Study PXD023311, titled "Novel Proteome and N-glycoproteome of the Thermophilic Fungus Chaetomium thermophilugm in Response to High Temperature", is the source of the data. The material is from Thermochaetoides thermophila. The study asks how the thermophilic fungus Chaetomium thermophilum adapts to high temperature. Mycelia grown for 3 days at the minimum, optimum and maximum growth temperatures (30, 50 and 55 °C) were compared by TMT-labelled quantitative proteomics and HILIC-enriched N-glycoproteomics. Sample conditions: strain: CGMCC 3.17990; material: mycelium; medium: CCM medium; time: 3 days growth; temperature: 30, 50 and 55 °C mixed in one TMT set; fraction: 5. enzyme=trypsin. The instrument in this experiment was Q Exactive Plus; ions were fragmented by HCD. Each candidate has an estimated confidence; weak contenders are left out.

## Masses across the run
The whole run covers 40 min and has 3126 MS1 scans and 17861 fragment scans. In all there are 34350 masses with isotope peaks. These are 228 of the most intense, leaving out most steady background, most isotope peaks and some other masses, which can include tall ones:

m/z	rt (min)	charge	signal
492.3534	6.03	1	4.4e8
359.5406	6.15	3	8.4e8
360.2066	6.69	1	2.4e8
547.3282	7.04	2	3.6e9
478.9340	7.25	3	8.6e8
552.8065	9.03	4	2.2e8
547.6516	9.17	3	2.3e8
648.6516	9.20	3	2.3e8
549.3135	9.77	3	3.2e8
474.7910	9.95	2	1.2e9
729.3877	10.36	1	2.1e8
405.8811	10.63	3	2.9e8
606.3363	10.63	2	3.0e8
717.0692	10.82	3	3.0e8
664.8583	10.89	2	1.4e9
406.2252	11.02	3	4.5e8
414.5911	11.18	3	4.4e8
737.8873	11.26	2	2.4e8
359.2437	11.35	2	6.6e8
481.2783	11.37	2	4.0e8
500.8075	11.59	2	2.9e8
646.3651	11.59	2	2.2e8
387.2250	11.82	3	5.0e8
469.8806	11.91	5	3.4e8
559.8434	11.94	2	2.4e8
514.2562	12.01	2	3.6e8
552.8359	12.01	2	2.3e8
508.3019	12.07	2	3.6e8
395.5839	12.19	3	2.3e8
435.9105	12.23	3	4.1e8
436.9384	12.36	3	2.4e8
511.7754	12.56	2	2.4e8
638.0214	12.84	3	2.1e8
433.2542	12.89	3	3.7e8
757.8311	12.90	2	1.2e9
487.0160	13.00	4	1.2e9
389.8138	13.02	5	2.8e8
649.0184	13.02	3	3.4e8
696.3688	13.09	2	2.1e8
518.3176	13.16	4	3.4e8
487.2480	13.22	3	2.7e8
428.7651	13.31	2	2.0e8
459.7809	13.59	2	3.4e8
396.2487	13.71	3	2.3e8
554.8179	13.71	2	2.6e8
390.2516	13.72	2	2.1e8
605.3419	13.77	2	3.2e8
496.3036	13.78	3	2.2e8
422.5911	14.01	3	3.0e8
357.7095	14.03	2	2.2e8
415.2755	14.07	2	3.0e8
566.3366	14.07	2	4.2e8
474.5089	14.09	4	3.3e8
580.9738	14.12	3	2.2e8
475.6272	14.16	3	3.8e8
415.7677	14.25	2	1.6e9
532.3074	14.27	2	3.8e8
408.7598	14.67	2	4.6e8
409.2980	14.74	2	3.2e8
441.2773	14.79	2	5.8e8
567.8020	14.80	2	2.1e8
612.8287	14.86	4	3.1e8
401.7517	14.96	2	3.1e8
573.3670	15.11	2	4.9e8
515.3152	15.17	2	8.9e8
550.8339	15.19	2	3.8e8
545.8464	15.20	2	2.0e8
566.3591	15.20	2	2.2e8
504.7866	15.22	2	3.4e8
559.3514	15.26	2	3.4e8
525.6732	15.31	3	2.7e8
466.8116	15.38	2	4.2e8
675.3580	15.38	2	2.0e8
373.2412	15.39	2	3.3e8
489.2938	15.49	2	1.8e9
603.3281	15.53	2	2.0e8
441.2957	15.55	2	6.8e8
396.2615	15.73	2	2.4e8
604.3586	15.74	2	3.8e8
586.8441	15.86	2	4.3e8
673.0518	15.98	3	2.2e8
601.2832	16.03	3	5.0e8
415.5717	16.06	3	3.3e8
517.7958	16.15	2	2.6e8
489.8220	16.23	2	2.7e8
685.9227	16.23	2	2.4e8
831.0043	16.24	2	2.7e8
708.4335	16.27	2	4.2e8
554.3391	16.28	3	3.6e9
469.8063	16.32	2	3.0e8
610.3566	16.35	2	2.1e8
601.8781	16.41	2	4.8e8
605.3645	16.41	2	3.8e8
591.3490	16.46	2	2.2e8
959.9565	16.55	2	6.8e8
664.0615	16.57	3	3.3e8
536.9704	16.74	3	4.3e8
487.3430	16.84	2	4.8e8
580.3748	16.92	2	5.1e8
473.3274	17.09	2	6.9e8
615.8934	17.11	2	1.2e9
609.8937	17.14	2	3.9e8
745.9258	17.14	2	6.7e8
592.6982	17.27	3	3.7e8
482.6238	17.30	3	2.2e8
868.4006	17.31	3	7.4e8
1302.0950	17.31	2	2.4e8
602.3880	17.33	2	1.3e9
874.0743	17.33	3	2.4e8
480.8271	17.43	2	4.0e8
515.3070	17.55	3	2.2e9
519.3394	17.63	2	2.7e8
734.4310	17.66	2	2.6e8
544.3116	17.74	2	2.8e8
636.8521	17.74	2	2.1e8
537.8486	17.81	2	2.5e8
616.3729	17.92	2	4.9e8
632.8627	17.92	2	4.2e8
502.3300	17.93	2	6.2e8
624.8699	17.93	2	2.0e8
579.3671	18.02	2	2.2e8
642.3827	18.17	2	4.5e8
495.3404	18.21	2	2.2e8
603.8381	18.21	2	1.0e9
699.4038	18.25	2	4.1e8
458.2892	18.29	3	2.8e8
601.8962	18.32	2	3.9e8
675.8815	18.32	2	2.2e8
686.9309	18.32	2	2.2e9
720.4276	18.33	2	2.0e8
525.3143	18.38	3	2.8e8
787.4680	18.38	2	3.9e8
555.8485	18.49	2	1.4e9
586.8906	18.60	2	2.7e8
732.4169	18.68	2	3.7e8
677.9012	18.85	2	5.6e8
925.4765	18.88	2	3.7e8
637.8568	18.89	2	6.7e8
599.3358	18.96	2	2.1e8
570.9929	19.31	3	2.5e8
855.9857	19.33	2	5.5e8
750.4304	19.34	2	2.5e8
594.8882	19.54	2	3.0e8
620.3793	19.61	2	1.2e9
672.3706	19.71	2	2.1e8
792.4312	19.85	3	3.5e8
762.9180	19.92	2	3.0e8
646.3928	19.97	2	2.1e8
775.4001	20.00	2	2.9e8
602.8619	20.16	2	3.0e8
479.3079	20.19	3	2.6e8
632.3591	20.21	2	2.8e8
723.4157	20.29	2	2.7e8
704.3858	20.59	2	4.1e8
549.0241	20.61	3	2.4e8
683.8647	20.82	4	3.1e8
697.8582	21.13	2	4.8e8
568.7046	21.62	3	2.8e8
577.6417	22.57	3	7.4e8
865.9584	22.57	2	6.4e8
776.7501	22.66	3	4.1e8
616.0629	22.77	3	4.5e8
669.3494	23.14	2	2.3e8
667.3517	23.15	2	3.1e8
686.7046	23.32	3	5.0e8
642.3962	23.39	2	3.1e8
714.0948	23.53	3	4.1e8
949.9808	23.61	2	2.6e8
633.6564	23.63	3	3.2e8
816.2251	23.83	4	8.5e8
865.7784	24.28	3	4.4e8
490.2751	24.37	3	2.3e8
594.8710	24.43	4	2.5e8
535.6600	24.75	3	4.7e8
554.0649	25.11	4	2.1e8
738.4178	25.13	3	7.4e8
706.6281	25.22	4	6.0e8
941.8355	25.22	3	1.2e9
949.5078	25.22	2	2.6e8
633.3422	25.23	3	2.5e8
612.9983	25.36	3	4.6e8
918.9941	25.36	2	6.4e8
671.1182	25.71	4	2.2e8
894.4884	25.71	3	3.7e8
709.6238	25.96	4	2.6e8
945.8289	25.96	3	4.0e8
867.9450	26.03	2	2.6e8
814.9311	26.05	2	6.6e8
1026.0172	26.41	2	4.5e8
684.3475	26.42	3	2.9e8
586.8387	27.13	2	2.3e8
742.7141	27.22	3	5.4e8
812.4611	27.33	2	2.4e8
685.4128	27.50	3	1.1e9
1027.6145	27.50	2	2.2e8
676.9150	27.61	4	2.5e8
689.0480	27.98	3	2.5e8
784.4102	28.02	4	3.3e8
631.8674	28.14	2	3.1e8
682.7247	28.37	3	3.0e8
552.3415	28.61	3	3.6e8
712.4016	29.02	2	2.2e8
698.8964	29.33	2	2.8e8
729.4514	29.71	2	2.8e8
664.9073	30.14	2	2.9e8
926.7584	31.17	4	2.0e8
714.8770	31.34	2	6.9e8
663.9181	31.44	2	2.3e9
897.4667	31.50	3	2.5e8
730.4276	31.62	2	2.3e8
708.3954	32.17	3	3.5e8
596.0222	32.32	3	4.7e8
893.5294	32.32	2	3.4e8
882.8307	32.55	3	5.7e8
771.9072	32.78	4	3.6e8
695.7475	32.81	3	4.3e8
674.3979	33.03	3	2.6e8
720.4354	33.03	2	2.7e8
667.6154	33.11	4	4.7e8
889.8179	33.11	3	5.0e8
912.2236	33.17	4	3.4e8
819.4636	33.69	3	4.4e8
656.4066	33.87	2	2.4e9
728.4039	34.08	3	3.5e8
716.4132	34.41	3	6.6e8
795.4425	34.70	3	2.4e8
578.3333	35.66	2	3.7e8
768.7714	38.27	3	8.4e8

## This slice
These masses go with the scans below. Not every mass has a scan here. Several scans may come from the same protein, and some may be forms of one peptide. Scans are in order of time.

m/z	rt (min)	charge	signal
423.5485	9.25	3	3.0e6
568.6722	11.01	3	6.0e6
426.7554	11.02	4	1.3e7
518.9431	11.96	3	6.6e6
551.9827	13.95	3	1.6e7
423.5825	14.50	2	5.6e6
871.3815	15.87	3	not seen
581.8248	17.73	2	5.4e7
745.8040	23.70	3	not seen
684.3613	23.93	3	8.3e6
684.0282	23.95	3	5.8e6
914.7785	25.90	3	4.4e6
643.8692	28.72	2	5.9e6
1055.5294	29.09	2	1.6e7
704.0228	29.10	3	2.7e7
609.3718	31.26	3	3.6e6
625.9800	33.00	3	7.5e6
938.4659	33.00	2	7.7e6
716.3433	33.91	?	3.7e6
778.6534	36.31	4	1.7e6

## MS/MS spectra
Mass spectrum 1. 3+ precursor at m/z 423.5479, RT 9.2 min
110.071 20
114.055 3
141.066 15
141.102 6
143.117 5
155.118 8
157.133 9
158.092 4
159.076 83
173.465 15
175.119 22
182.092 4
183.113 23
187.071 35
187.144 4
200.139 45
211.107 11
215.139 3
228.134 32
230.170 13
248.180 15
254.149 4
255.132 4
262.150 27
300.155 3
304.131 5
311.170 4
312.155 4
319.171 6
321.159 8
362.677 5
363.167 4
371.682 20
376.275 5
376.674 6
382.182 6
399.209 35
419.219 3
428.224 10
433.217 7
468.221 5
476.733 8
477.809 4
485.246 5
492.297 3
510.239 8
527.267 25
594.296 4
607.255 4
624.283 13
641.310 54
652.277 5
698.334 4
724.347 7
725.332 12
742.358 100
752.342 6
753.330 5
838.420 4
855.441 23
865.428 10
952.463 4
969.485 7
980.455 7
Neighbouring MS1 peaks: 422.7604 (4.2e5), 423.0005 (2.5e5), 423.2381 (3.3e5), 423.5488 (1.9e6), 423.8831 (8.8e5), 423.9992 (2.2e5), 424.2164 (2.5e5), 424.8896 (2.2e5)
Assignment: DALNLTNQHSR
ID confidence: 0.99
Source protein: Putative 60S ribosomal protein (CTHT_0070250, G0SHJ6, Chaetomium thermophilum)
Ions assigned:
110.071 20 H immonium
114.055 3 ?
141.066 15 ?
141.102 6 ?
143.117 5 ?
155.118 8 ?
157.133 9 ?
158.092 4 y_1-NH3
159.076 83 a_2
173.465 15 ?
175.119 22 y_1
182.092 4 ?
183.113 23 ?
187.071 35 b_2
187.144 4 int(LT-CO)
200.139 45 int(LN-CO)
211.107 11 ?
215.139 3 int(LT)
228.134 32 int(LN)
230.170 13 ?
248.180 15 ?
254.149 4 ?
255.132 4 y_4-H2O++
262.150 27 y_2
300.155 3 b_3
304.131 5 ?
311.170 4 ?
312.155 4 y_5-H2O++
319.171 6 ?
321.159 8 y_5++
362.677 5 y_6-H2O++
363.167 4 y_6-NH3++
371.682 20 y_6++
376.275 5 ?
376.674 6 ?
382.182 6 y_3-NH3
399.209 35 y_3
419.219 3 y_7-H2O++
428.224 10 y_7++
433.217 7 ?
468.221 5 ?
476.733 8 y_8-NH3++
477.809 4 ?
485.246 5 y_8++
492.297 3 ?
510.239 8 y_4-NH3
527.267 25 y_4
594.296 4 ?
607.255 4 ?
624.283 13 y_5-NH3
641.310 54 y_5
652.277 5 ?
698.334 4 ?
724.347 7 y_6-H2O
725.332 12 y_6-NH3
742.358 100 ?
752.342 6 ?
753.330 5 ?
838.420 4 y_7-NH3
855.441 23 y_7
865.428 10 ?
952.463 4 y_8-NH3
969.485 7 y_8
980.455 7 ?

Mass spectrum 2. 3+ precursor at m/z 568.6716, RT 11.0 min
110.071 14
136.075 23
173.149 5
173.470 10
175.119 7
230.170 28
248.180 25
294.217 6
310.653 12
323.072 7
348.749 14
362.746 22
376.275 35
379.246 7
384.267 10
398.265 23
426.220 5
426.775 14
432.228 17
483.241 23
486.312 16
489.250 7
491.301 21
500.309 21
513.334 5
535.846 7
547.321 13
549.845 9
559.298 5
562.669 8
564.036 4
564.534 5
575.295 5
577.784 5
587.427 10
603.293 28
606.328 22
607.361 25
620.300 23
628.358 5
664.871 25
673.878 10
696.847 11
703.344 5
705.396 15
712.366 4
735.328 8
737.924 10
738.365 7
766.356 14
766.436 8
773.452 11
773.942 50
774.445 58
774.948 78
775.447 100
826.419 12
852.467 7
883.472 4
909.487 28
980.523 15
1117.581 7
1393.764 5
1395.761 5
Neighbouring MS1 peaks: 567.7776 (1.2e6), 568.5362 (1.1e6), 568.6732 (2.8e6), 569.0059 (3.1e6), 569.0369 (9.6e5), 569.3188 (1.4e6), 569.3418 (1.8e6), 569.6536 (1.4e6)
Assignment: [TMT6plex]-K[TMT6plex]HAGFVN[Deamidated]DK[TMT6plex]
ID confidence: 0.99
Source protein: Putative 60S ribosomal protein (CTHT_0070250, G0SHJ6, Chaetomium thermophilum)
Ions assigned:
110.071 14 H immonium
136.075 23 ?
173.149 5 ?
173.470 10 ?
175.119 7 ?
230.170 28 intact tag
248.180 25 ?
294.217 6 b_1++
310.653 12 ?
323.072 7 ?
348.749 14 ?
362.746 22 b_2++
376.275 35 y_1
379.246 7 ?
384.267 10 ?
398.265 23 b_3++
426.220 5 ?
426.775 14 b_4++
432.228 17 ?
483.241 23 ?
486.312 16 ?
489.250 7 ?
491.301 21 y_2
500.309 21 b_5++
513.334 5 ?
535.846 7 ?
547.321 13 ?
549.845 9 b_6++
559.298 5 y_8++
562.669 8 p-H2O+++
564.036 4 ?
564.534 5 ?
575.295 5 ?
577.784 5 ?
587.427 10 b_1
603.293 28 ?
606.328 22 y_3
607.361 25 b_7++
620.300 23 ?
628.358 5 ?
664.871 25 b_8++
673.878 10 ?
696.847 11 ?
703.344 5 ?
705.396 15 y_4
712.366 4 ?
735.328 8 ?
737.924 10 ?
738.365 7 ?
766.356 14 ?
766.436 8 ?
773.452 11 ?
773.942 50 ?
774.445 58 ?
774.948 78 ?
775.447 100 ?
826.419 12 ?
852.467 7 y_5
883.472 4 ?
909.487 28 y_6
980.523 15 y_7
1117.581 7 y_8
1393.764 5 ?
1395.761 5 ?

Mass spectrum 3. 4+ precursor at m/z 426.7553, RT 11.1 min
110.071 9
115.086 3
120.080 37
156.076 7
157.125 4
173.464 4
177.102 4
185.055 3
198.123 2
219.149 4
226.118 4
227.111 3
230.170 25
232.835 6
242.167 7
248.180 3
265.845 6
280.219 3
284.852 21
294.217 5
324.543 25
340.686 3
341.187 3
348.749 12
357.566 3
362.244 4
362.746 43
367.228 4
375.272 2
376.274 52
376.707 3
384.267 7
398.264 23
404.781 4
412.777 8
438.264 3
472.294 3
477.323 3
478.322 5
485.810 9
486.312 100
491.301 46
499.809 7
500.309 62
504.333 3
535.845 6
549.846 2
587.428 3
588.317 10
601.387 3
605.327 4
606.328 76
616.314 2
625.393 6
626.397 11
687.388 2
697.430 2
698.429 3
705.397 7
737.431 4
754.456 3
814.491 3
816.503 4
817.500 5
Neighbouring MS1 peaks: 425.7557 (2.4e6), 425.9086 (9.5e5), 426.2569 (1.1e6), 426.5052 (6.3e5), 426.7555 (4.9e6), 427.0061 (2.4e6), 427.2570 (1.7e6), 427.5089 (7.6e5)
The same neutral mass as scan 2, in a different charge state and at about the same time. The peaks in common include scan 2's b_2++, b_3++, b_5++, b_6++, y_1, y_2, y_3 and y_4.
Assignment: [TMT6plex]-K[TMT6plex]HAGFVN[Deamidated]DK[TMT6plex]
ID confidence: 0.99
Source protein: Putative 60S ribosomal protein (CTHT_0070250, G0SHJ6, Chaetomium thermophilum)
Ions assigned:
110.071 9 H immonium
115.086 3 ?
120.080 37 F immonium
156.076 7 ?
157.125 4 ?
173.464 4 ?
177.102 4 ?
185.055 3 ?
198.123 2 ?
219.149 4 ?
226.118 4 ?
227.111 3 ?
230.170 25 intact tag
232.835 6 ?
242.167 7 b_2+++
248.180 3 ?
265.845 6 b_3+++
280.219 3 ?
284.852 21 b_4+++
294.217 5 b_1++
324.543 25 ?
340.686 3 ?
341.187 3 ?
348.749 12 ?
357.566 3 ?
362.244 4 ?
362.746 43 b_2++
367.228 4 ?
375.272 2 ?
376.274 52 y_1
376.707 3 ?
384.267 7 ?
398.264 23 b_3++
404.781 4 ?
412.777 8 ?
438.264 3 ?
472.294 3 ?
477.323 3 ?
478.322 5 ?
485.810 9 ?
486.312 100 ?
491.301 46 y_2
499.809 7 ?
500.309 62 b_5++
504.333 3 ?
535.845 6 ?
549.846 2 b_6++
587.428 3 b_1
588.317 10 y_3-H2O
601.387 3 ?
605.327 4 ?
606.328 76 y_3
616.314 2 ?
625.393 6 ?
626.397 11 ?
687.388 2 y_4-H2O
697.430 2 ?
698.429 3 ?
705.397 7 y_4
737.431 4 ?
754.456 3 ?
814.491 3 ?
816.503 4 ?
817.500 5 ?

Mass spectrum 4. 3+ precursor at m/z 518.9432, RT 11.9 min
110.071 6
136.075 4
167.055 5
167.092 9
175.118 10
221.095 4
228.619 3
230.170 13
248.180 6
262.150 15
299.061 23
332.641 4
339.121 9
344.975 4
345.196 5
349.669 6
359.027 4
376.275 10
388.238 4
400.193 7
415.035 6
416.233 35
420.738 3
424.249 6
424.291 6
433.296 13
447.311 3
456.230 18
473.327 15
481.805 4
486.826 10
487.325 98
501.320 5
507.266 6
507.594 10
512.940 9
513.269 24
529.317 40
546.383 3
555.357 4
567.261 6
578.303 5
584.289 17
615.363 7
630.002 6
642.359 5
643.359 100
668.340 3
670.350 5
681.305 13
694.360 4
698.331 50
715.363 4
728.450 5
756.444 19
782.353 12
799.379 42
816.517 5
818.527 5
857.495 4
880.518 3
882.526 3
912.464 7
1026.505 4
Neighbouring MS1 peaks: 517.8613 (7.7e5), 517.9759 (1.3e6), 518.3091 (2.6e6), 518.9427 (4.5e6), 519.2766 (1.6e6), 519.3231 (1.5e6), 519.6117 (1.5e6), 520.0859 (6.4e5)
Assignment: [TMT6plex]-DALNLTNQH[Carbamidomethyl]SR
ID confidence: 0.90
Source protein: Putative 60S ribosomal protein (CTHT_0070250, G0SHJ6, Chaetomium thermophilum)
Ions assigned:
110.071 6 H immonium
136.075 4 ?
167.055 5 ?
167.092 9 ?
175.118 10 y_1
221.095 4 ?
228.619 3 y_3++
230.170 13 intact tag
248.180 6 ?
262.150 15 y_2
299.061 23 ?
332.641 4 ?
339.121 9 ?
344.975 4 ?
345.196 5 b_1
349.669 6 y_5++
359.027 4 ?
376.275 10 ?
388.238 4 a_2
400.193 7 y_6++
415.035 6 ?
416.233 35 b_2
420.738 3 ?
424.249 6 ?
424.291 6 ?
433.296 13 ?
447.311 3 ?
456.230 18 y_3
473.327 15 ?
481.805 4 ?
486.826 10 ?
487.325 98 ?
501.320 5 a_3
507.266 6 ?
507.594 10 ?
512.940 9 p-H2O+++
513.269 24 p-NH3+++
529.317 40 b_3
546.383 3 ?
555.357 4 ?
567.261 6 y_4-NH3
578.303 5 ?
584.289 17 y_4
615.363 7 a_4
630.002 6 ?
642.359 5 ?
643.359 100 b_4
668.340 3 ?
670.350 5 ?
681.305 13 y_5-NH3
694.360 4 ?
698.331 50 y_5
715.363 4 ?
728.450 5 a_5
756.444 19 b_5
782.353 12 y_6-NH3
799.379 42 y_6
816.517 5 ?
818.527 5 ?
857.495 4 b_6
880.518 3 ?
882.526 3 ?
912.464 7 y_7
1026.505 4 y_8

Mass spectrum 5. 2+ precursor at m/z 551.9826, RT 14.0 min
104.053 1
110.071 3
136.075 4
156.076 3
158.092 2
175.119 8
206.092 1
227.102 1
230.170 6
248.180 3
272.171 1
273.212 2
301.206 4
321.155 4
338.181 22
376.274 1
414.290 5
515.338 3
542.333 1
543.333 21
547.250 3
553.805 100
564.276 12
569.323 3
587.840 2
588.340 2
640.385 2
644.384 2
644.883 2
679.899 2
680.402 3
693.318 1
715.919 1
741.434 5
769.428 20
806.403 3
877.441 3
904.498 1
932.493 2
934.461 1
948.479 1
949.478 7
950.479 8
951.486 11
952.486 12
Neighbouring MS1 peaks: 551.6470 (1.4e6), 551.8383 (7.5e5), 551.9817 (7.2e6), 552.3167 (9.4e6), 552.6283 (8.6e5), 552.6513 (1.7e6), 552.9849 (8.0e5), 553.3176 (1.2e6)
Assignment: unidentified

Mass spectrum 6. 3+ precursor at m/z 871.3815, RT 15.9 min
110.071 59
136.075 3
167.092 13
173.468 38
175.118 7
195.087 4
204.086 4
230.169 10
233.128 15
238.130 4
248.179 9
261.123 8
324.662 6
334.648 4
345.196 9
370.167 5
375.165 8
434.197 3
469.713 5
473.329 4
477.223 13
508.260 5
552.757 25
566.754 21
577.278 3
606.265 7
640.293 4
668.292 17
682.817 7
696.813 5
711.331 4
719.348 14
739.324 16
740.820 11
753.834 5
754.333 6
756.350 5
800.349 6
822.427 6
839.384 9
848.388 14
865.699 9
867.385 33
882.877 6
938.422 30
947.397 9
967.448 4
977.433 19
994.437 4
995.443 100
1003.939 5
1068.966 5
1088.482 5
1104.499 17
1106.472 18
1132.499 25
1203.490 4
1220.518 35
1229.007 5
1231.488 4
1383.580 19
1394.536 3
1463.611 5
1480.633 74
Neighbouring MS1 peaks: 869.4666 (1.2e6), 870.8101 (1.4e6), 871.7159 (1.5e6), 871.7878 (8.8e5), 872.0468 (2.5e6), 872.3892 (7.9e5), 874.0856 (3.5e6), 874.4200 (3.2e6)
Assignment: [TMT6plex]-DYC[Carbamidomethyl]AQAGHPYNEEELEAC[Carbamidomethyl]AR
ID confidence: 0.99
Source protein: L-lactate dehydrogenase (CTHT_0055530, G0SC13, Chaetomium thermophilum)
Ions assigned:
110.071 59 H immonium
136.075 3 Y immonium
167.092 13 int(GH-CO)
173.468 38 ?
175.118 7 y_1
195.087 4 int(GH)
204.086 4 ?
230.169 10 intact tag
233.128 15 int(PY-CO)
238.130 4 ?
248.179 9 ?
261.123 8 int(PY)
324.662 6 ?
334.648 4 ?
345.196 9 b_1
370.167 5 ?
375.165 8 int(PYN)
434.197 3 ?
469.713 5 ?
473.329 4 ?
477.223 13 y_4
508.260 5 b_2
552.757 25 ?
566.754 21 b_8++
577.278 3 ?
606.265 7 y_5
640.293 4 a_3
668.292 17 b_3
682.817 7 ?
696.813 5 b_10++
711.331 4 a_4
719.348 14 y_6
739.324 16 b_4
740.820 11 y_12++
753.834 5 b_11++
754.333 6 b_11++ M+1
756.350 5 ?
800.349 6 y_13-H2O++
822.427 6 ?
839.384 9 a_5
848.388 14 y_7
865.699 9 p-NH3+++
867.385 33 b_5
882.877 6 b_13++
938.422 30 b_6
947.397 9 b_14++
967.448 4 a_7
977.433 19 y_8
994.437 4 ?
995.443 100 b_7
1003.939 5 b_15++
1068.966 5 ?
1088.482 5 ?
1104.499 17 a_8
1106.472 18 y_9
1132.499 25 b_8
1203.490 4 y_10-NH3
1220.518 35 y_10
1229.007 5 ?
1231.488 4 ?
1383.580 19 y_11
1394.536 3 ?
1463.611 5 y_12-NH3
1480.633 74 y_12

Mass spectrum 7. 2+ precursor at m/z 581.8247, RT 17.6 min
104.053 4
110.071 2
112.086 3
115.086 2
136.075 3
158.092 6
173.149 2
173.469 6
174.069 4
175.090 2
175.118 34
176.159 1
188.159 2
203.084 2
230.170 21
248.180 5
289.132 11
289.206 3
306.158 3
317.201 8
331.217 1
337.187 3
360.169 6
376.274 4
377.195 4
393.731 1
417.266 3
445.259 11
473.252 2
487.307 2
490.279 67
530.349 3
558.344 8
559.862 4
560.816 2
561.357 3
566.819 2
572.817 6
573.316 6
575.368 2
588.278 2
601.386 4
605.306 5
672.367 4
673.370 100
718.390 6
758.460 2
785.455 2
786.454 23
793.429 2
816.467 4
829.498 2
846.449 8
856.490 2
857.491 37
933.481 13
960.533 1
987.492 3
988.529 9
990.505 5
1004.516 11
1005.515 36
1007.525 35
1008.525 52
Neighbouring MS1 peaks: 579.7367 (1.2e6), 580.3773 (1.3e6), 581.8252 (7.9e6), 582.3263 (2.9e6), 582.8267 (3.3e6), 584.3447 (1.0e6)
Assignment: [TMT6plex]-SQIDIAMR
ID confidence: 0.99
Source protein: UV excision repair protein RAD23 (CTHT_0025730, G0S673, Chaetomium thermophilum)
Ions assigned:
104.053 4 M immonium
110.071 2 ?
112.086 3 R-NH3 immonium
115.086 2 ?
136.075 3 ?
158.092 6 y_1-NH3
173.149 2 ?
173.469 6 ?
174.069 4 ?
175.090 2 int(AM-CO)
175.118 34 y_1
176.159 1 ?
188.159 2 ?
203.084 2 int(AM)
230.170 21 intact tag
248.180 5 ?
289.132 11 y_2-NH3
289.206 3 a_1
306.158 3 y_2
317.201 8 b_1
331.217 1 ?
337.187 3 ?
360.169 6 y_3-NH3
376.274 4 ?
377.195 4 y_3
393.731 1 ?
417.266 3 a_2
445.259 11 b_2
473.252 2 y_4-NH3
487.307 2 ?
490.279 67 y_4
530.349 3 a_3
558.344 8 b_3
559.862 4 ?
560.816 2 ?
561.357 3 ?
566.819 2 ?
572.817 6 p-H2O++
573.316 6 p-NH3++
575.368 2 ?
588.278 2 y_5-NH3
601.386 4 ?
605.306 5 y_5
672.367 4 ?
673.370 100 b_4
718.390 6 y_6
758.460 2 a_5
785.455 2 ?
786.454 23 b_5
793.429 2 ?
816.467 4 ?
829.498 2 a_6
846.449 8 y_7
856.490 2 ?
857.491 37 b_6
933.481 13 ?
960.533 1 a_7
987.492 3 ?
988.529 9 b_7
990.505 5 ?
1004.516 11 ?
1005.515 36 ?
1007.525 35 ?
1008.525 52 ?

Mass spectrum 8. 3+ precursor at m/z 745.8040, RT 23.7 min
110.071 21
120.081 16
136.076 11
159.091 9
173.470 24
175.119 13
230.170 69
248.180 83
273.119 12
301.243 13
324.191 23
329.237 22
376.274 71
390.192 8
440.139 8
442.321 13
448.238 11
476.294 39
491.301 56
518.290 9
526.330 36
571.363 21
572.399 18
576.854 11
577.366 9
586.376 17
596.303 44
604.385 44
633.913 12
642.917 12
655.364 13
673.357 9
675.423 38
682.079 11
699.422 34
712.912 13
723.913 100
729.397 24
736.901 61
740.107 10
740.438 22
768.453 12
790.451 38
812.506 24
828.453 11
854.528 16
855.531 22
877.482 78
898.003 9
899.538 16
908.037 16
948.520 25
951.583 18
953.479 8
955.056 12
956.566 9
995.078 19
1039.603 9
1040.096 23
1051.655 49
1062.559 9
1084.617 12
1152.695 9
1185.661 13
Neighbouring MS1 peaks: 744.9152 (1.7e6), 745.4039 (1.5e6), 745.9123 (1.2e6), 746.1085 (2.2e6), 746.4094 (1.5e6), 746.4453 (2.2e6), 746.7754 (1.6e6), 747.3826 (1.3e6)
Assignment: [TMT6plex]-VK[TMT6plex]VDLASLPPNAPVK[TMT6plex]
ID confidence: 0.70
Source protein: Putative signal recognition particle protein (CTHT_0006870, G0RYJ0, Chaetomium thermophilum), if the peptide is right
Ions assigned:
110.071 21 ?
120.081 16 ?
136.076 11 ?
159.091 9 ?
173.470 24 ?
175.119 13 ?
230.170 69 intact tag
248.180 83 ?
273.119 12 ?
301.243 13 a_1
324.191 23 ?
329.237 22 b_1
376.274 71 y_1
390.192 8 ?
440.139 8 ?
442.321 13 ?
448.238 11 ?
476.294 39 y_7++
491.301 56 ?
518.290 9 ?
526.330 36 ?
571.363 21 ?
572.399 18 y_3
576.854 11 ?
577.366 9 b_7-H2O++
586.376 17 b_7++
596.303 44 ?
604.385 44 ?
633.913 12 b_8-H2O++
642.917 12 b_8++
655.364 13 ?
673.357 9 ?
675.423 38 ?
682.079 11 ?
699.422 34 ?
712.912 13 ?
723.913 100 ?
729.397 24 ?
736.901 61 ?
740.107 10 ?
740.438 22 ?
768.453 12 ?
790.451 38 ?
812.506 24 ?
828.453 11 ?
854.528 16 y_6
855.531 22 ?
877.482 78 ?
898.003 9 ?
899.538 16 ?
908.037 16 ?
948.520 25 ?
951.583 18 y_7
953.479 8 ?
955.056 12 ?
956.566 9 ?
995.078 19 ?
1039.603 9 ?
1040.096 23 ?
1051.655 49 ?
1062.559 9 ?
1084.617 12 ?
1152.695 9 ?
1185.661 13 ?

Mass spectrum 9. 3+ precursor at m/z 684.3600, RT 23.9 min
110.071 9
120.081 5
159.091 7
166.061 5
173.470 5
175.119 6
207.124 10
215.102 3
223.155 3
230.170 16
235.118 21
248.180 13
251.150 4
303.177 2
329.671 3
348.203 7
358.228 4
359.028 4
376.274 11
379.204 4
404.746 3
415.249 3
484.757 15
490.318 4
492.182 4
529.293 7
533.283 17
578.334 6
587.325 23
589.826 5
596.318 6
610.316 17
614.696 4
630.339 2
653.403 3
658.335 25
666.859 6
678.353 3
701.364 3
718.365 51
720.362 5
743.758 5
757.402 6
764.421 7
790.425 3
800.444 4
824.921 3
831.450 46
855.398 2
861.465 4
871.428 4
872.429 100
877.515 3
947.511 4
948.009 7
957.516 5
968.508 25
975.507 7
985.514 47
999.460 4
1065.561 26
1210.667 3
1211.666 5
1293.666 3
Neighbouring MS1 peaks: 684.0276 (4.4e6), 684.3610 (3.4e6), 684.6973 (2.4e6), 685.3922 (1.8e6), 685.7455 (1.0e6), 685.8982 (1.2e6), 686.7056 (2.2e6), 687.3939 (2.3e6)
Assignment: [TMT6plex]-QGNEVDLPHLMGQVAGR with an M+1 precursor
ID confidence: 0.99
Source protein: 2-nitropropane dioxygenase-like protein (CTHT_0066250, G0SGG5, Chaetomium thermophilum)
Ions assigned:
110.071 9 H immonium
120.081 5 ?
159.091 7 ?
166.061 5 ?
173.470 5 ?
175.119 6 y_1
207.124 10 int(PH-CO)
215.102 3 int(VD)
223.155 3 int(HL-CO)
230.170 16 intact tag
235.118 21 int(PH)
248.180 13 ?
251.150 4 int(HL)
303.177 2 y_3
329.671 3 ?
348.203 7 int(LPH)
358.228 4 b_1
359.028 4 ?
376.274 11 ?
379.204 4 ?
404.746 3 ?
415.249 3 b_2
484.757 15 y_9++
490.318 4 ?
492.182 4 ?
529.293 7 b_3
533.283 17 y_10++
578.334 6 ?
587.325 23 y_6
589.826 5 y_11++
596.318 6 ?
610.316 17 b_9++
614.696 4 ?
630.339 2 a_4
653.403 3 ?
658.335 25 b_4
666.859 6 b_10++
678.353 3 p-NH3+++
701.364 3 ?
718.365 51 y_7
720.362 5 ?
743.758 5 ?
757.402 6 b_5
764.421 7 ?
790.425 3 ?
800.444 4 ?
824.921 3 b_13++
831.450 46 y_8
855.398 2 b_6-NH3
861.465 4 ?
871.428 4 ?
872.429 100 b_6
877.515 3 ?
947.511 4 ?
948.009 7 ?
957.516 5 a_7
968.508 25 y_9
975.507 7 ?
985.514 47 b_7
999.460 4 ?
1065.561 26 y_10
1210.667 3 ?
1211.666 5 ?
1293.666 3 y_12

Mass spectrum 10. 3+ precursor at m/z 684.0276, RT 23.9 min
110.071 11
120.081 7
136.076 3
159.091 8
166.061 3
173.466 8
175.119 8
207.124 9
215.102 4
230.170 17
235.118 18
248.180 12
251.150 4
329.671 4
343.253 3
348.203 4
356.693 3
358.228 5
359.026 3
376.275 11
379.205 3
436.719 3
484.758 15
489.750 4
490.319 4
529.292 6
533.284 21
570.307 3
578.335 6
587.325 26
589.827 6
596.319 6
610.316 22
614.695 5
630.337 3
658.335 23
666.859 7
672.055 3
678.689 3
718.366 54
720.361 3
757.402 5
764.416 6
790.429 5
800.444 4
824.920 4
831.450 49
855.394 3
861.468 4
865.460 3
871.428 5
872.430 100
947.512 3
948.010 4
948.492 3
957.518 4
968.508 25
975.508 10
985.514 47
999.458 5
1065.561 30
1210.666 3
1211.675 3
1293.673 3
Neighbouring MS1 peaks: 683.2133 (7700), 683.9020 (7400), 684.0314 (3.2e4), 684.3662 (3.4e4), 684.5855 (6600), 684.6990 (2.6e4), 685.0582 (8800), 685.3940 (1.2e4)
Assignment: [TMT6plex]-QGNEVDLPHLMGQVAGR
ID confidence: 0.99
Source protein: 2-nitropropane dioxygenase-like protein (CTHT_0066250, G0SGG5, Chaetomium thermophilum)
Ions assigned:
110.071 11 H immonium
120.081 7 ?
136.076 3 ?
159.091 8 ?
166.061 3 ?
173.466 8 ?
175.119 8 y_1
207.124 9 int(PH-CO)
215.102 4 int(VD)
230.170 17 intact tag
235.118 18 int(PH)
248.180 12 ?
251.150 4 int(HL)
329.671 4 ?
343.253 3 ?
348.203 4 int(LPH)
356.693 3 ?
358.228 5 b_1
359.026 3 ?
376.275 11 ?
379.205 3 ?
436.719 3 ?
484.758 15 y_9++
489.750 4 ?
490.319 4 ?
529.292 6 b_3
533.284 21 y_10++
570.307 3 ?
578.335 6 ?
587.325 26 y_6
589.827 6 y_11++
596.319 6 ?
610.316 22 b_9++
614.695 5 ?
630.337 3 a_4
658.335 23 b_4
666.859 7 b_10++
672.055 3 ?
678.689 3 ?
718.366 54 y_7
720.361 3 ?
757.402 5 b_5
764.416 6 ?
790.429 5 ?
800.444 4 ?
824.920 4 b_13++
831.450 49 y_8
855.394 3 ?
861.468 4 ?
865.460 3 ?
871.428 5 ?
872.430 100 b_6
947.512 3 ?
948.010 4 ?
948.492 3 ?
957.518 4 a_7
968.508 25 y_9
975.508 10 ?
985.514 47 b_7
999.458 5 ?
1065.561 30 y_10
1210.666 3 ?
1211.675 3 ?
1293.673 3 y_12

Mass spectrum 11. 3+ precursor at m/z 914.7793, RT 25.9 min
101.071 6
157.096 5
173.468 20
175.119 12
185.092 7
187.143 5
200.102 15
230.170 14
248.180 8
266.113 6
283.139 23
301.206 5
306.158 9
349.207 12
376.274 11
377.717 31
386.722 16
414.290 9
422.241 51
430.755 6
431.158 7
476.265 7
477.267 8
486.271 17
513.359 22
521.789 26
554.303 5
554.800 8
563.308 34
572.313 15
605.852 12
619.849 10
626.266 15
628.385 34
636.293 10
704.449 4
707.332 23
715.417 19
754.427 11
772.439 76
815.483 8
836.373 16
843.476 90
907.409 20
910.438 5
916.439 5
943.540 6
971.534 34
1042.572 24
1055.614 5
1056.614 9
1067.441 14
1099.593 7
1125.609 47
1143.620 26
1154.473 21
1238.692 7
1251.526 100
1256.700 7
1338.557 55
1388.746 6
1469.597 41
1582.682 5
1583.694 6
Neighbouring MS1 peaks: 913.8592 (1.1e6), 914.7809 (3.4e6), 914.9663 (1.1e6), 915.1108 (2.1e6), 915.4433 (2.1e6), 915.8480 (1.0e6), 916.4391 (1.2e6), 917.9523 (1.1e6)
Assignment: no confident match

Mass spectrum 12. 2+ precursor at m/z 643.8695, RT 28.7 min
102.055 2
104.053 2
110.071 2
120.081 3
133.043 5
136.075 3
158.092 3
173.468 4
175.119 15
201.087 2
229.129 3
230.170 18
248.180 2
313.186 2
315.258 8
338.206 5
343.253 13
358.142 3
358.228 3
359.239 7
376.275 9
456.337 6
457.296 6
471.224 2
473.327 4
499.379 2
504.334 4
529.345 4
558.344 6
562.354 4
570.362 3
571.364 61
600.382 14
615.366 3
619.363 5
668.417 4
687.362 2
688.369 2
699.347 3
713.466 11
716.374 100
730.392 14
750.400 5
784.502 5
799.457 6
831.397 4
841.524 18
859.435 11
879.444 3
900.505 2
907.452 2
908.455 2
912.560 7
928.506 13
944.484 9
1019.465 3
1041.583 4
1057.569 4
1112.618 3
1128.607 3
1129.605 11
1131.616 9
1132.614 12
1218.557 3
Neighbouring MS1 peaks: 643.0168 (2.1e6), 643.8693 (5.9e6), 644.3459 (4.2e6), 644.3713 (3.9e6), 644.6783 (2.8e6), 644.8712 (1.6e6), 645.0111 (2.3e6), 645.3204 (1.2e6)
Assignment: [TMT6plex]-IIDPMELAR
ID confidence: 0.99
Source protein: Leucine rich repeat domain-containing protein (CTHT_0069340, G0SHA7, Chaetomium thermophilum)
Ions assigned:
102.055 2 E immonium
104.053 2 M immonium
110.071 2 ?
120.081 3 ?
133.043 5 ?
136.075 3 ?
158.092 3 y_1-NH3
173.468 4 ?
175.119 15 y_1
201.087 2 ?
229.129 3 y_2-NH3
230.170 18 intact tag
248.180 2 ?
313.186 2 ?
315.258 8 a_1
338.206 5 ?
343.253 13 b_1
358.142 3 int(PME)
358.228 3 ?
359.239 7 y_3
376.275 9 ?
456.337 6 b_2
457.296 6 ?
471.224 2 int(PMEL)
473.327 4 ?
499.379 2 ?
504.334 4 ?
529.345 4 ?
558.344 6 ?
562.354 4 ?
570.362 3 ?
571.364 61 b_3
600.382 14 ?
615.366 3 ?
619.363 5 ?
668.417 4 b_4
687.362 2 ?
688.369 2 ?
699.347 3 y_6-NH3
713.466 11 ?
716.374 100 y_6
730.392 14 ?
750.400 5 ?
784.502 5 ?
799.457 6 b_5
831.397 4 y_7
841.524 18 ?
859.435 11 ?
879.444 3 ?
900.505 2 a_6
907.452 2 ?
908.455 2 ?
912.560 7 ?
928.506 13 b_6
944.484 9 y_8
1019.465 3 ?
1041.583 4 b_7
1057.569 4 ?
1112.618 3 b_8
1128.607 3 ?
1129.605 11 ?
1131.616 9 ?
1132.614 12 ?
1218.557 3 ?
Likely interfering peptide: [TMT6plex]-QVTGDEC[Carbamidomethyl]AGAIAQLLR, charge 3, m/z 644.34; its peaks: b_2 457.296, y_4 529.345, b_3 558.344, y_5 600.382, b_4 615.366, y_6 713.466, b_5 730.392, y_7 784.502, y_8 841.524, b_6 859.435, y_9 912.560, b_7 1019.465, b_10 1218.557

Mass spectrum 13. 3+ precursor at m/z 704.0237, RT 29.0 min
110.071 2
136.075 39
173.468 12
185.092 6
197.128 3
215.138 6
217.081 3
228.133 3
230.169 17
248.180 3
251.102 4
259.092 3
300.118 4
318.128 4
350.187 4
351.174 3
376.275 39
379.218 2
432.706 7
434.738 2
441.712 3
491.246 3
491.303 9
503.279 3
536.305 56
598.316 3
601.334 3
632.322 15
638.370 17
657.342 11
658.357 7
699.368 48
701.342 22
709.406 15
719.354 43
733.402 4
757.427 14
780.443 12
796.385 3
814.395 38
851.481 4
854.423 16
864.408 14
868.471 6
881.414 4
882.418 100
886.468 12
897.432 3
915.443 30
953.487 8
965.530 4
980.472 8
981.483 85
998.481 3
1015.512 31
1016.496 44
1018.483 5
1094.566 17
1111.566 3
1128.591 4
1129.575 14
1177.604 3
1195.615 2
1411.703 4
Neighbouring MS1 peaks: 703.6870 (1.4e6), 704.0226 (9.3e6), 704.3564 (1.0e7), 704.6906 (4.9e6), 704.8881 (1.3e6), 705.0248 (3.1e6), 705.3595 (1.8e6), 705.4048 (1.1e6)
Assignment: [TMT6plex]-SWESYVITTDYC[Carbamidomethyl]K[TMT6plex]
ID confidence: 0.99
Source protein: Peptidase A1 domain-containing protein (CTHT_0021410, G0S3I8, Chaetomium thermophilum)
Ions assigned:
110.071 2 ?
136.075 39 Y immonium
173.468 12 ?
185.092 6 ?
197.128 3 int(IT-H2O)
215.138 6 int(IT)
217.081 3 int(ES)
228.133 3 ?
230.169 17 intact tag
248.180 3 ?
251.102 4 int(SY)
259.092 3 ?
300.118 4 int(TTD-H2O)
318.128 4 int(TTD)
350.187 4 y_3++
351.174 3 ?
376.275 39 y_1
379.218 2 ?
432.706 7 ?
434.738 2 ?
441.712 3 ?
491.246 3 ?
491.303 9 ?
503.279 3 b_2
536.305 56 y_2
598.316 3 ?
601.334 3 ?
632.322 15 b_3
638.370 17 ?
657.342 11 ?
658.357 7 ?
699.368 48 y_3
701.342 22 b_4-H2O
709.406 15 ?
719.354 43 b_4
733.402 4 ?
757.427 14 ?
780.443 12 ?
796.385 3 y_4-H2O
814.395 38 y_4
851.481 4 ?
854.423 16 a_5
864.408 14 b_5-H2O
868.471 6 ?
881.414 4 ?
882.418 100 b_5
886.468 12 ?
897.432 3 y_12++
915.443 30 y_5
953.487 8 a_6
965.530 4 ?
980.472 8 ?
981.483 85 b_6
998.481 3 y_6-H2O
1015.512 31 ?
1016.496 44 y_6
1018.483 5 ?
1094.566 17 b_7
1111.566 3 y_7-H2O
1128.591 4 ?
1129.575 14 y_7
1177.604 3 b_8-H2O
1195.615 2 b_8
1411.703 4 ?

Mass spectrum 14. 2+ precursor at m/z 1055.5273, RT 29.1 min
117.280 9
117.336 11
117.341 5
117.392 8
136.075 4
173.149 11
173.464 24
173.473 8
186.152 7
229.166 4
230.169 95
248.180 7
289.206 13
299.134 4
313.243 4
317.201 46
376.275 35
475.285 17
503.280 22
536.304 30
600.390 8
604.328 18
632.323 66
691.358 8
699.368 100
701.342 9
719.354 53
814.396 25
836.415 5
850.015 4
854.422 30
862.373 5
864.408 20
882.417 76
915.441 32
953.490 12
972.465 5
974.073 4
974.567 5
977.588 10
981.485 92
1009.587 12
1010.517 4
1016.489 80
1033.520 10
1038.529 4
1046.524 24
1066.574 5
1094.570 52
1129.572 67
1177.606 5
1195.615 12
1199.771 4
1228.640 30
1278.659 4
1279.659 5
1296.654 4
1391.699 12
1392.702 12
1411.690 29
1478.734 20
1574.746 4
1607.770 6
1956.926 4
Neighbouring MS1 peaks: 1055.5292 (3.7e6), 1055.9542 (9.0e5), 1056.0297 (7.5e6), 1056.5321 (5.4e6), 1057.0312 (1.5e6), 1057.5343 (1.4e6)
The same neutral mass as scan 13, in a different charge state and at about the same time. Shared peaks include scan 13's b_8, y_1, y_2, y_3, y_4, y_5, y_6 and y_7.
Assignment: [TMT6plex]-SWESYVITTDYC[Carbamidomethyl]K[TMT6plex]
ID confidence: 0.99
Source protein: Peptidase A1 domain-containing protein (CTHT_0021410, G0S3I8, Chaetomium thermophilum)
Ions assigned:
117.280 9 ?
117.336 11 ?
117.341 5 ?
117.392 8 ?
136.075 4 Y immonium
173.149 11 ?
173.464 24 ?
173.473 8 ?
186.152 7 ?
229.166 4 ?
230.169 95 intact tag
248.180 7 ?
289.206 13 a_1
299.134 4 ?
313.243 4 ?
317.201 46 b_1
376.275 35 y_1
475.285 17 a_2
503.280 22 b_2
536.304 30 y_2
600.390 8 ?
604.328 18 a_3
632.323 66 b_3
691.358 8 a_4
699.368 100 y_3
701.342 9 b_4-H2O
719.354 53 b_4
814.396 25 y_4
836.415 5 ?
850.015 4 ?
854.422 30 a_5
862.373 5 ?
864.408 20 b_5-H2O
882.417 76 b_5
915.441 32 y_5
953.490 12 a_6
972.465 5 ?
974.073 4 ?
974.567 5 ?
977.588 10 ?
981.485 92 b_6
1009.587 12 ?
1010.517 4 ?
1016.489 80 y_6
1033.520 10 ?
1038.529 4 ?
1046.524 24 p-H2O++
1066.574 5 a_7
1094.570 52 b_7
1129.572 67 y_7
1177.606 5 b_8-H2O
1195.615 12 b_8
1199.771 4 ?
1228.640 30 y_8
1278.659 4 b_9-H2O
1279.659 5 b_9-H2O M+1
1296.654 4 b_9
1391.699 12 y_9
1392.702 12 y_9 M+1
1411.690 29 b_10
1478.734 20 y_10
1574.746 4 b_11
1607.770 6 y_11
1956.926 4 ?

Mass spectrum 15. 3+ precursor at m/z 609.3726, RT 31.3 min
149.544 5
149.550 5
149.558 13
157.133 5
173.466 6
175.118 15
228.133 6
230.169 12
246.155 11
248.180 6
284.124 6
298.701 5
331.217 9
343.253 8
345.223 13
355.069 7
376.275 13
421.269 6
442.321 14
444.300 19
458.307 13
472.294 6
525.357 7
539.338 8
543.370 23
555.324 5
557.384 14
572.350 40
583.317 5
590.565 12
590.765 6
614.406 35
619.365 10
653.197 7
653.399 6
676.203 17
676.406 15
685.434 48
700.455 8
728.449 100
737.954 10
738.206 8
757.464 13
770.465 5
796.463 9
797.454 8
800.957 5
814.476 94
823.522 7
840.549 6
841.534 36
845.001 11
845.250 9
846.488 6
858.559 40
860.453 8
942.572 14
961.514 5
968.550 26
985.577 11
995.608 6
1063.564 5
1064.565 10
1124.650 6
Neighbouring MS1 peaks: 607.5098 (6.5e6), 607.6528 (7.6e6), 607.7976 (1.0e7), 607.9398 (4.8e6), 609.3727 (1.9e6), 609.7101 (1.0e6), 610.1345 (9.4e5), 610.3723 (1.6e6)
Assignment: none found

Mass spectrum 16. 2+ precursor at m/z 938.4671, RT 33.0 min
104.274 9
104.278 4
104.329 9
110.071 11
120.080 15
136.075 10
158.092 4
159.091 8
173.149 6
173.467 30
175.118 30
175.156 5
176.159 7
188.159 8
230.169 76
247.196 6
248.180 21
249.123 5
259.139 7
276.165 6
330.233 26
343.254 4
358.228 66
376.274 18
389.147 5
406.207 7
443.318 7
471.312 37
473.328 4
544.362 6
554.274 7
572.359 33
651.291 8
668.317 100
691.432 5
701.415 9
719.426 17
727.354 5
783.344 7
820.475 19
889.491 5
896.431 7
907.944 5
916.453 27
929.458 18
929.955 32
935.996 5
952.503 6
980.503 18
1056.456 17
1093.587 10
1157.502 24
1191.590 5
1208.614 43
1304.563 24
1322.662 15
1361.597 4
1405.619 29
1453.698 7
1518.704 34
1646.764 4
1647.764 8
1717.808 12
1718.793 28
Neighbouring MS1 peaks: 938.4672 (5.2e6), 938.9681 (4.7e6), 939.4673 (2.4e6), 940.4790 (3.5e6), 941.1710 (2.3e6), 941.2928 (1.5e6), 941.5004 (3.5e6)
Assignment: [TMT6plex]-QLTFTC[Carbamidomethyl]LDNMFTR
ID confidence: 0.99
Source protein: CBM1 domain-containing protein (CTHT_0021880, G0S3N4, Chaetomium thermophilum)
Ions assigned:
104.274 9 ?
104.278 4 ?
104.329 9 ?
110.071 11 ?
120.080 15 F immonium
136.075 10 ?
158.092 4 y_1-NH3
159.091 8 ?
173.149 6 ?
173.467 30 ?
175.118 30 y_1
175.156 5 ?
176.159 7 ?
188.159 8 ?
230.169 76 intact tag
247.196 6 ?
248.180 21 ?
249.123 5 int(TF)
259.139 7 y_2-NH3
276.165 6 y_2
330.233 26 a_1
343.254 4 ?
358.228 66 b_1
376.274 18 ?
389.147 5 int(C[Carbamidomethyl]LD)
406.207 7 y_3-NH3
443.318 7 a_2
471.312 37 b_2
473.328 4 ?
544.362 6 a_3
554.274 7 y_4
572.359 33 b_3
651.291 8 y_5-NH3
668.317 100 y_5
691.432 5 a_4
701.415 9 b_4-H2O
719.426 17 b_4
727.354 5 ?
783.344 7 y_6
820.475 19 b_5
889.491 5 ?
896.431 7 y_7
907.944 5 ?
916.453 27 ?
929.458 18 p-H2O++
929.955 32 p-NH3++
935.996 5 ?
952.503 6 a_6
980.503 18 b_6
1056.456 17 y_8
1093.587 10 b_7
1157.502 24 y_9
1191.590 5 b_8-NH3
1208.614 43 b_8
1304.563 24 y_10
1322.662 15 b_9
1361.597 4 ?
1405.619 29 y_11
1453.698 7 b_10
1518.704 34 y_12
1646.764 4 ?
1647.764 8 ?
1717.808 12 ?
1718.793 28 ?

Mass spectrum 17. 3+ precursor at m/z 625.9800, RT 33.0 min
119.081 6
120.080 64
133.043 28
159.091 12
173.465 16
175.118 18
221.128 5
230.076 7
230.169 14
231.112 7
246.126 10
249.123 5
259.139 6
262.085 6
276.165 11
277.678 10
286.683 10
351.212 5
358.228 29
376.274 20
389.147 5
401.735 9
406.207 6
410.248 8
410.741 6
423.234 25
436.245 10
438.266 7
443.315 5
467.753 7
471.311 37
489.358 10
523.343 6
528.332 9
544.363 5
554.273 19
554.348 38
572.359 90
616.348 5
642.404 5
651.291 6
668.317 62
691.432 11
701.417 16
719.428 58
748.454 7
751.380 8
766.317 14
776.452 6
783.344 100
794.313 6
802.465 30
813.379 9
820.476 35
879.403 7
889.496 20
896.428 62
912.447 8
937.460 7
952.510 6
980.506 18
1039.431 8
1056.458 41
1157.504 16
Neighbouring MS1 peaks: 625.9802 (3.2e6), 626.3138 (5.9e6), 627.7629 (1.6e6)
Same neutral mass as scan 16, at another charge and at about the same time. Shared peaks include scan 16's y_1, y_2, y_4, y_5, y_6, y_7, y_8 and y_9.
Assignment: [TMT6plex]-QLTFTC[Carbamidomethyl]LDNMFTR
ID confidence: 0.99
Source protein: CBM1 domain-containing protein (CTHT_0021880, G0S3N4, Chaetomium thermophilum)
Ions assigned:
119.081 6 ?
120.080 64 F immonium
133.043 28 C(cam) immonium
159.091 12 ?
173.465 16 ?
175.118 18 y_1
221.128 5 int(TF-CO)
230.076 7 int(DN)
230.169 14 intact tag
231.112 7 int(TF-H2O)
246.126 10 ?
249.123 5 int(TF)
259.139 6 y_2-NH3
262.085 6 int(TC[Carbamidomethyl])
276.165 11 y_2
277.678 10 ?
286.683 10 ?
351.212 5 ?
358.228 29 b_1
376.274 20 ?
389.147 5 int(C[Carbamidomethyl]LD)
401.735 9 ?
406.207 6 y_3-NH3
410.248 8 ?
410.741 6 ?
423.234 25 y_3
436.245 10 ?
438.266 7 ?
443.315 5 a_2
467.753 7 ?
471.311 37 b_2
489.358 10 ?
523.343 6 ?
528.332 9 ?
544.363 5 a_3
554.273 19 y_4
554.348 38 b_3-H2O
572.359 90 b_3
616.348 5 ?
642.404 5 ?
651.291 6 y_5-NH3
668.317 62 y_5
691.432 11 a_4
701.417 16 b_4-H2O
719.428 58 b_4
748.454 7 ?
751.380 8 ?
766.317 14 y_6-NH3
776.452 6 ?
783.344 100 y_6
794.313 6 ?
802.465 30 b_5-H2O
813.379 9 ?
820.476 35 b_5
879.403 7 y_7-NH3
889.496 20 ?
896.428 62 y_7
912.447 8 ?
937.460 7 ?
952.510 6 a_6
980.506 18 b_6
1039.431 8 y_8-NH3
1056.458 41 y_8
1157.504 16 y_9

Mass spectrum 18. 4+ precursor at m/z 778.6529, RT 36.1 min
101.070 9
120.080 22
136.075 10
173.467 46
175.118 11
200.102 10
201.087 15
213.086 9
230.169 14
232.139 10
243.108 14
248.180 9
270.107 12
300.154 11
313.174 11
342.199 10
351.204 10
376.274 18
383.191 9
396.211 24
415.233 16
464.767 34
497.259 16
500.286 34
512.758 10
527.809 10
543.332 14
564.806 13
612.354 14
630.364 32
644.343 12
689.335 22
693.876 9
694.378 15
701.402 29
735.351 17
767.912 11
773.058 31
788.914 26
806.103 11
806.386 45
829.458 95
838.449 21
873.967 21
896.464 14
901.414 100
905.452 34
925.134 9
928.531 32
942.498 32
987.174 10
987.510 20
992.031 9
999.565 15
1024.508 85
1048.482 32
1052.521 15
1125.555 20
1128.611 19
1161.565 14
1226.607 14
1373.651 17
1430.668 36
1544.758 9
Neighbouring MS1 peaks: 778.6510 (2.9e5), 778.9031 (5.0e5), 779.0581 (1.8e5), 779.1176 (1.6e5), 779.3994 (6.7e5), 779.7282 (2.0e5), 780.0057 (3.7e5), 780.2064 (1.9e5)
Assignment: [TMT6plex]-AELSAQVAEVVNQLGPDLFPDFEHTR
ID confidence: 0.99
Source protein: Glycerol-3-phosphate O-acyltransferase-like protein (CTHT_0041240, G0SA73, Chaetomium thermophilum)
Ions assigned:
101.070 9 Q immonium
120.080 22 F immonium
136.075 10 ?
173.467 46 ?
175.118 11 y_1
200.102 10 ?
201.087 15 ?
213.086 9 ?
230.169 14 intact tag
232.139 10 ?
243.108 14 ?
248.180 9 ?
270.107 12 int(GPD)
300.154 11 int(VAE)
313.174 11 ?
342.199 10 ?
351.204 10 ?
376.274 18 ?
383.191 9 int(LGPD)
396.211 24 ?
415.233 16 ?
464.767 34 ?
497.259 16 ?
500.286 34 ?
512.758 10 ?
527.809 10 ?
543.332 14 b_3
564.806 13 ?
612.354 14 b_4-H2O
630.364 32 b_4
644.343 12 ?
689.335 22 y_5
693.876 9 ?
694.378 15 ?
701.402 29 b_5
735.351 17 ?
767.912 11 ?
773.058 31 ?
788.914 26 ?
806.103 11 ?
806.386 45 ?
829.458 95 b_6
838.449 21 ?
873.967 21 ?
896.464 14 ?
901.414 100 y_7
905.452 34 ?
925.134 9 ?
928.531 32 b_7
942.498 32 ?
987.174 10 ?
987.510 20 ?
992.031 9 ?
999.565 15 b_8
1024.508 85 ?
1048.482 32 y_8
1052.521 15 ?
1125.555 20 ?
1128.611 19 b_9
1161.565 14 y_9
1226.607 14 ?
1373.651 17 y_11
1430.668 36 y_12
1544.758 9 ?

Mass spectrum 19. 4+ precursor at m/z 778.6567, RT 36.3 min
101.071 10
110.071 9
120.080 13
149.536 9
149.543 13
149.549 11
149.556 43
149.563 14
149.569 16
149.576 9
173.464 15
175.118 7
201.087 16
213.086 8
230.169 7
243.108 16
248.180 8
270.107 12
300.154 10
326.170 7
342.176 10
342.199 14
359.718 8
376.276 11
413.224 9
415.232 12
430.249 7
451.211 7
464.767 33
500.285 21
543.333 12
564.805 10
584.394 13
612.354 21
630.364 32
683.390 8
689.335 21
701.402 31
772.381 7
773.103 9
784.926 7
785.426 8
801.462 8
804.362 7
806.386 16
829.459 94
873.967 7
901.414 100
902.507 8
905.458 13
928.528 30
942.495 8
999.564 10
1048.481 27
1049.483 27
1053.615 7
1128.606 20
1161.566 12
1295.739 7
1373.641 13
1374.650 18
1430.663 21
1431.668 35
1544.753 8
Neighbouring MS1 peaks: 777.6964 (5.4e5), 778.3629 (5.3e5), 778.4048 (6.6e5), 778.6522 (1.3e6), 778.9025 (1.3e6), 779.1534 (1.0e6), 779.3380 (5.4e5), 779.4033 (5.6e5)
Same precursor as scan 18 and at about the same time. Recurring here: scan 18's b_9, y_1, y_5, y_7, y_8, y_9, y_11 and y_12.
Assignment: [TMT6plex]-AELSAQVAEVVNQLGPDLFPDFEHTR
ID confidence: 0.90
Source protein: Glycerol-3-phosphate O-acyltransferase-like protein (CTHT_0041240, G0SA73, Chaetomium thermophilum)
Ions assigned:
101.071 10 Q immonium
110.071 9 H immonium
120.080 13 F immonium
149.536 9 ?
149.543 13 ?
149.549 11 ?
149.556 43 ?
149.563 14 ?
149.569 16 ?
149.576 9 ?
173.464 15 ?
175.118 7 y_1
201.087 16 int(AE)
213.086 8 int(PD)
230.169 7 intact tag
243.108 16 int(NQ)
248.180 8 ?
270.107 12 int(GPD)
300.154 10 int(VAE)
326.170 7 int(PDL)
342.176 10 int(VNQ)
342.199 14 ?
359.718 8 ?
376.276 11 ?
413.224 9 y_3
415.232 12 ?
430.249 7 b_2
451.211 7 y_7++
464.767 33 ?
500.285 21 ?
543.333 12 b_3
564.805 10 ?
584.394 13 ?
612.354 21 b_4-H2O
630.364 32 b_4
683.390 8 b_5-H2O
689.335 21 y_5
701.402 31 b_5
772.381 7 y_13++
773.103 9 ?
784.926 7 ?
785.426 8 ?
801.462 8 a_6
804.362 7 y_6
806.386 16 ?
829.459 94 b_6
873.967 7 ?
901.414 100 y_7
902.507 8 ?
905.458 13 ?
928.528 30 b_7
942.495 8 ?
999.564 10 b_8
1048.481 27 y_8
1049.483 27 y_8 M+1
1053.615 7 ?
1128.606 20 b_9
1161.566 12 y_9
1295.739 7 ?
1373.641 13 y_11
1374.650 18 y_11 M+1
1430.663 21 y_12
1431.668 35 y_12 M+1
1544.753 8 ?

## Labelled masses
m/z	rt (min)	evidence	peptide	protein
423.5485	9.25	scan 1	DALNLTNQHSR	Putative 60S ribosomal protein (G0SHJ6)
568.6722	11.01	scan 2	[TMT6plex]-K[TMT6plex]HAGFVN[Deamidated]DK[TMT6plex]	Putative 60S ribosomal protein (G0SHJ6)
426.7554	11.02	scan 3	[TMT6plex]-K[TMT6plex]HAGFVN[Deamidated]DK[TMT6plex]	Putative 60S ribosomal protein (G0SHJ6)
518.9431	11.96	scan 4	[TMT6plex]-DALNLTNQH[Carbamidomethyl]SR	Putative 60S ribosomal protein (G0SHJ6)
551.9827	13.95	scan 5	unlabelled	-
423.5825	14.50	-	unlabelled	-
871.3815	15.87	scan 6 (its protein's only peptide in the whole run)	[TMT6plex]-DYC[Carbamidomethyl]AQAGHPYNEEELEAC[Carbamidomethyl]AR	L-lactate dehydrogenase (G0SC13) (rests on one peptide)
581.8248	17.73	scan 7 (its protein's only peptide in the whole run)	[TMT6plex]-SQIDIAMR	UV excision repair protein RAD23 (G0S673) (rests on one peptide)
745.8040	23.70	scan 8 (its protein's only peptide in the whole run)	[TMT6plex]-VK[TMT6plex]VDLASLPPNAPVK[TMT6plex] (uncertain)	Putative signal recognition particle protein (G0RYJ0), if the peptide is right (rests on one peptide)
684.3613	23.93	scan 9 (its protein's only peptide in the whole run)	[TMT6plex]-QGNEVDLPHLMGQVAGR with an M+1 precursor	2-nitropropane dioxygenase-like protein (G0SGG5) (rests on one peptide)
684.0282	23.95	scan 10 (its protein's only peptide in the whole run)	[TMT6plex]-QGNEVDLPHLMGQVAGR	2-nitropropane dioxygenase-like protein (G0SGG5) (rests on one peptide)
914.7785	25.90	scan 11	unlabelled	-
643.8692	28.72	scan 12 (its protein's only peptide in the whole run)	[TMT6plex]-IIDPMELAR	Leucine rich repeat domain-containing protein (G0SHA7) (rests on one peptide)
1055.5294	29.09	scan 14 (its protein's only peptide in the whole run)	[TMT6plex]-SWESYVITTDYC[Carbamidomethyl]K[TMT6plex]	Peptidase A1 domain-containing protein (G0S3I8) (rests on one peptide)
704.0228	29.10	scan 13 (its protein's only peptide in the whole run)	[TMT6plex]-SWESYVITTDYC[Carbamidomethyl]K[TMT6plex]	Peptidase A1 domain-containing protein (G0S3I8) (rests on one peptide)
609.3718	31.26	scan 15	unlabelled	-
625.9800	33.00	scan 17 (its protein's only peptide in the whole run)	[TMT6plex]-QLTFTC[Carbamidomethyl]LDNMFTR	CBM1 domain-containing protein (G0S3N4) (rests on one peptide)
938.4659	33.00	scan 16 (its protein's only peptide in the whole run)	[TMT6plex]-QLTFTC[Carbamidomethyl]LDNMFTR	CBM1 domain-containing protein (G0S3N4) (rests on one peptide)
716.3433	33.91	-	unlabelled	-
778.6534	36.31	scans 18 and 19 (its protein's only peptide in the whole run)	[TMT6plex]-AELSAQVAEVVNQLGPDLFPDFEHTR	Glycerol-3-phosphate O-acyltransferase-like protein (G0SA73) (rests on one peptide)

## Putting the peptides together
- Scans 1, 2, 3 and 4: 2 peptides of Putative 60S ribosomal protein (CTHT_0070250, G0SHJ6, Chaetomium thermophilum). These scans cover residues 31-50 of its 147 residues.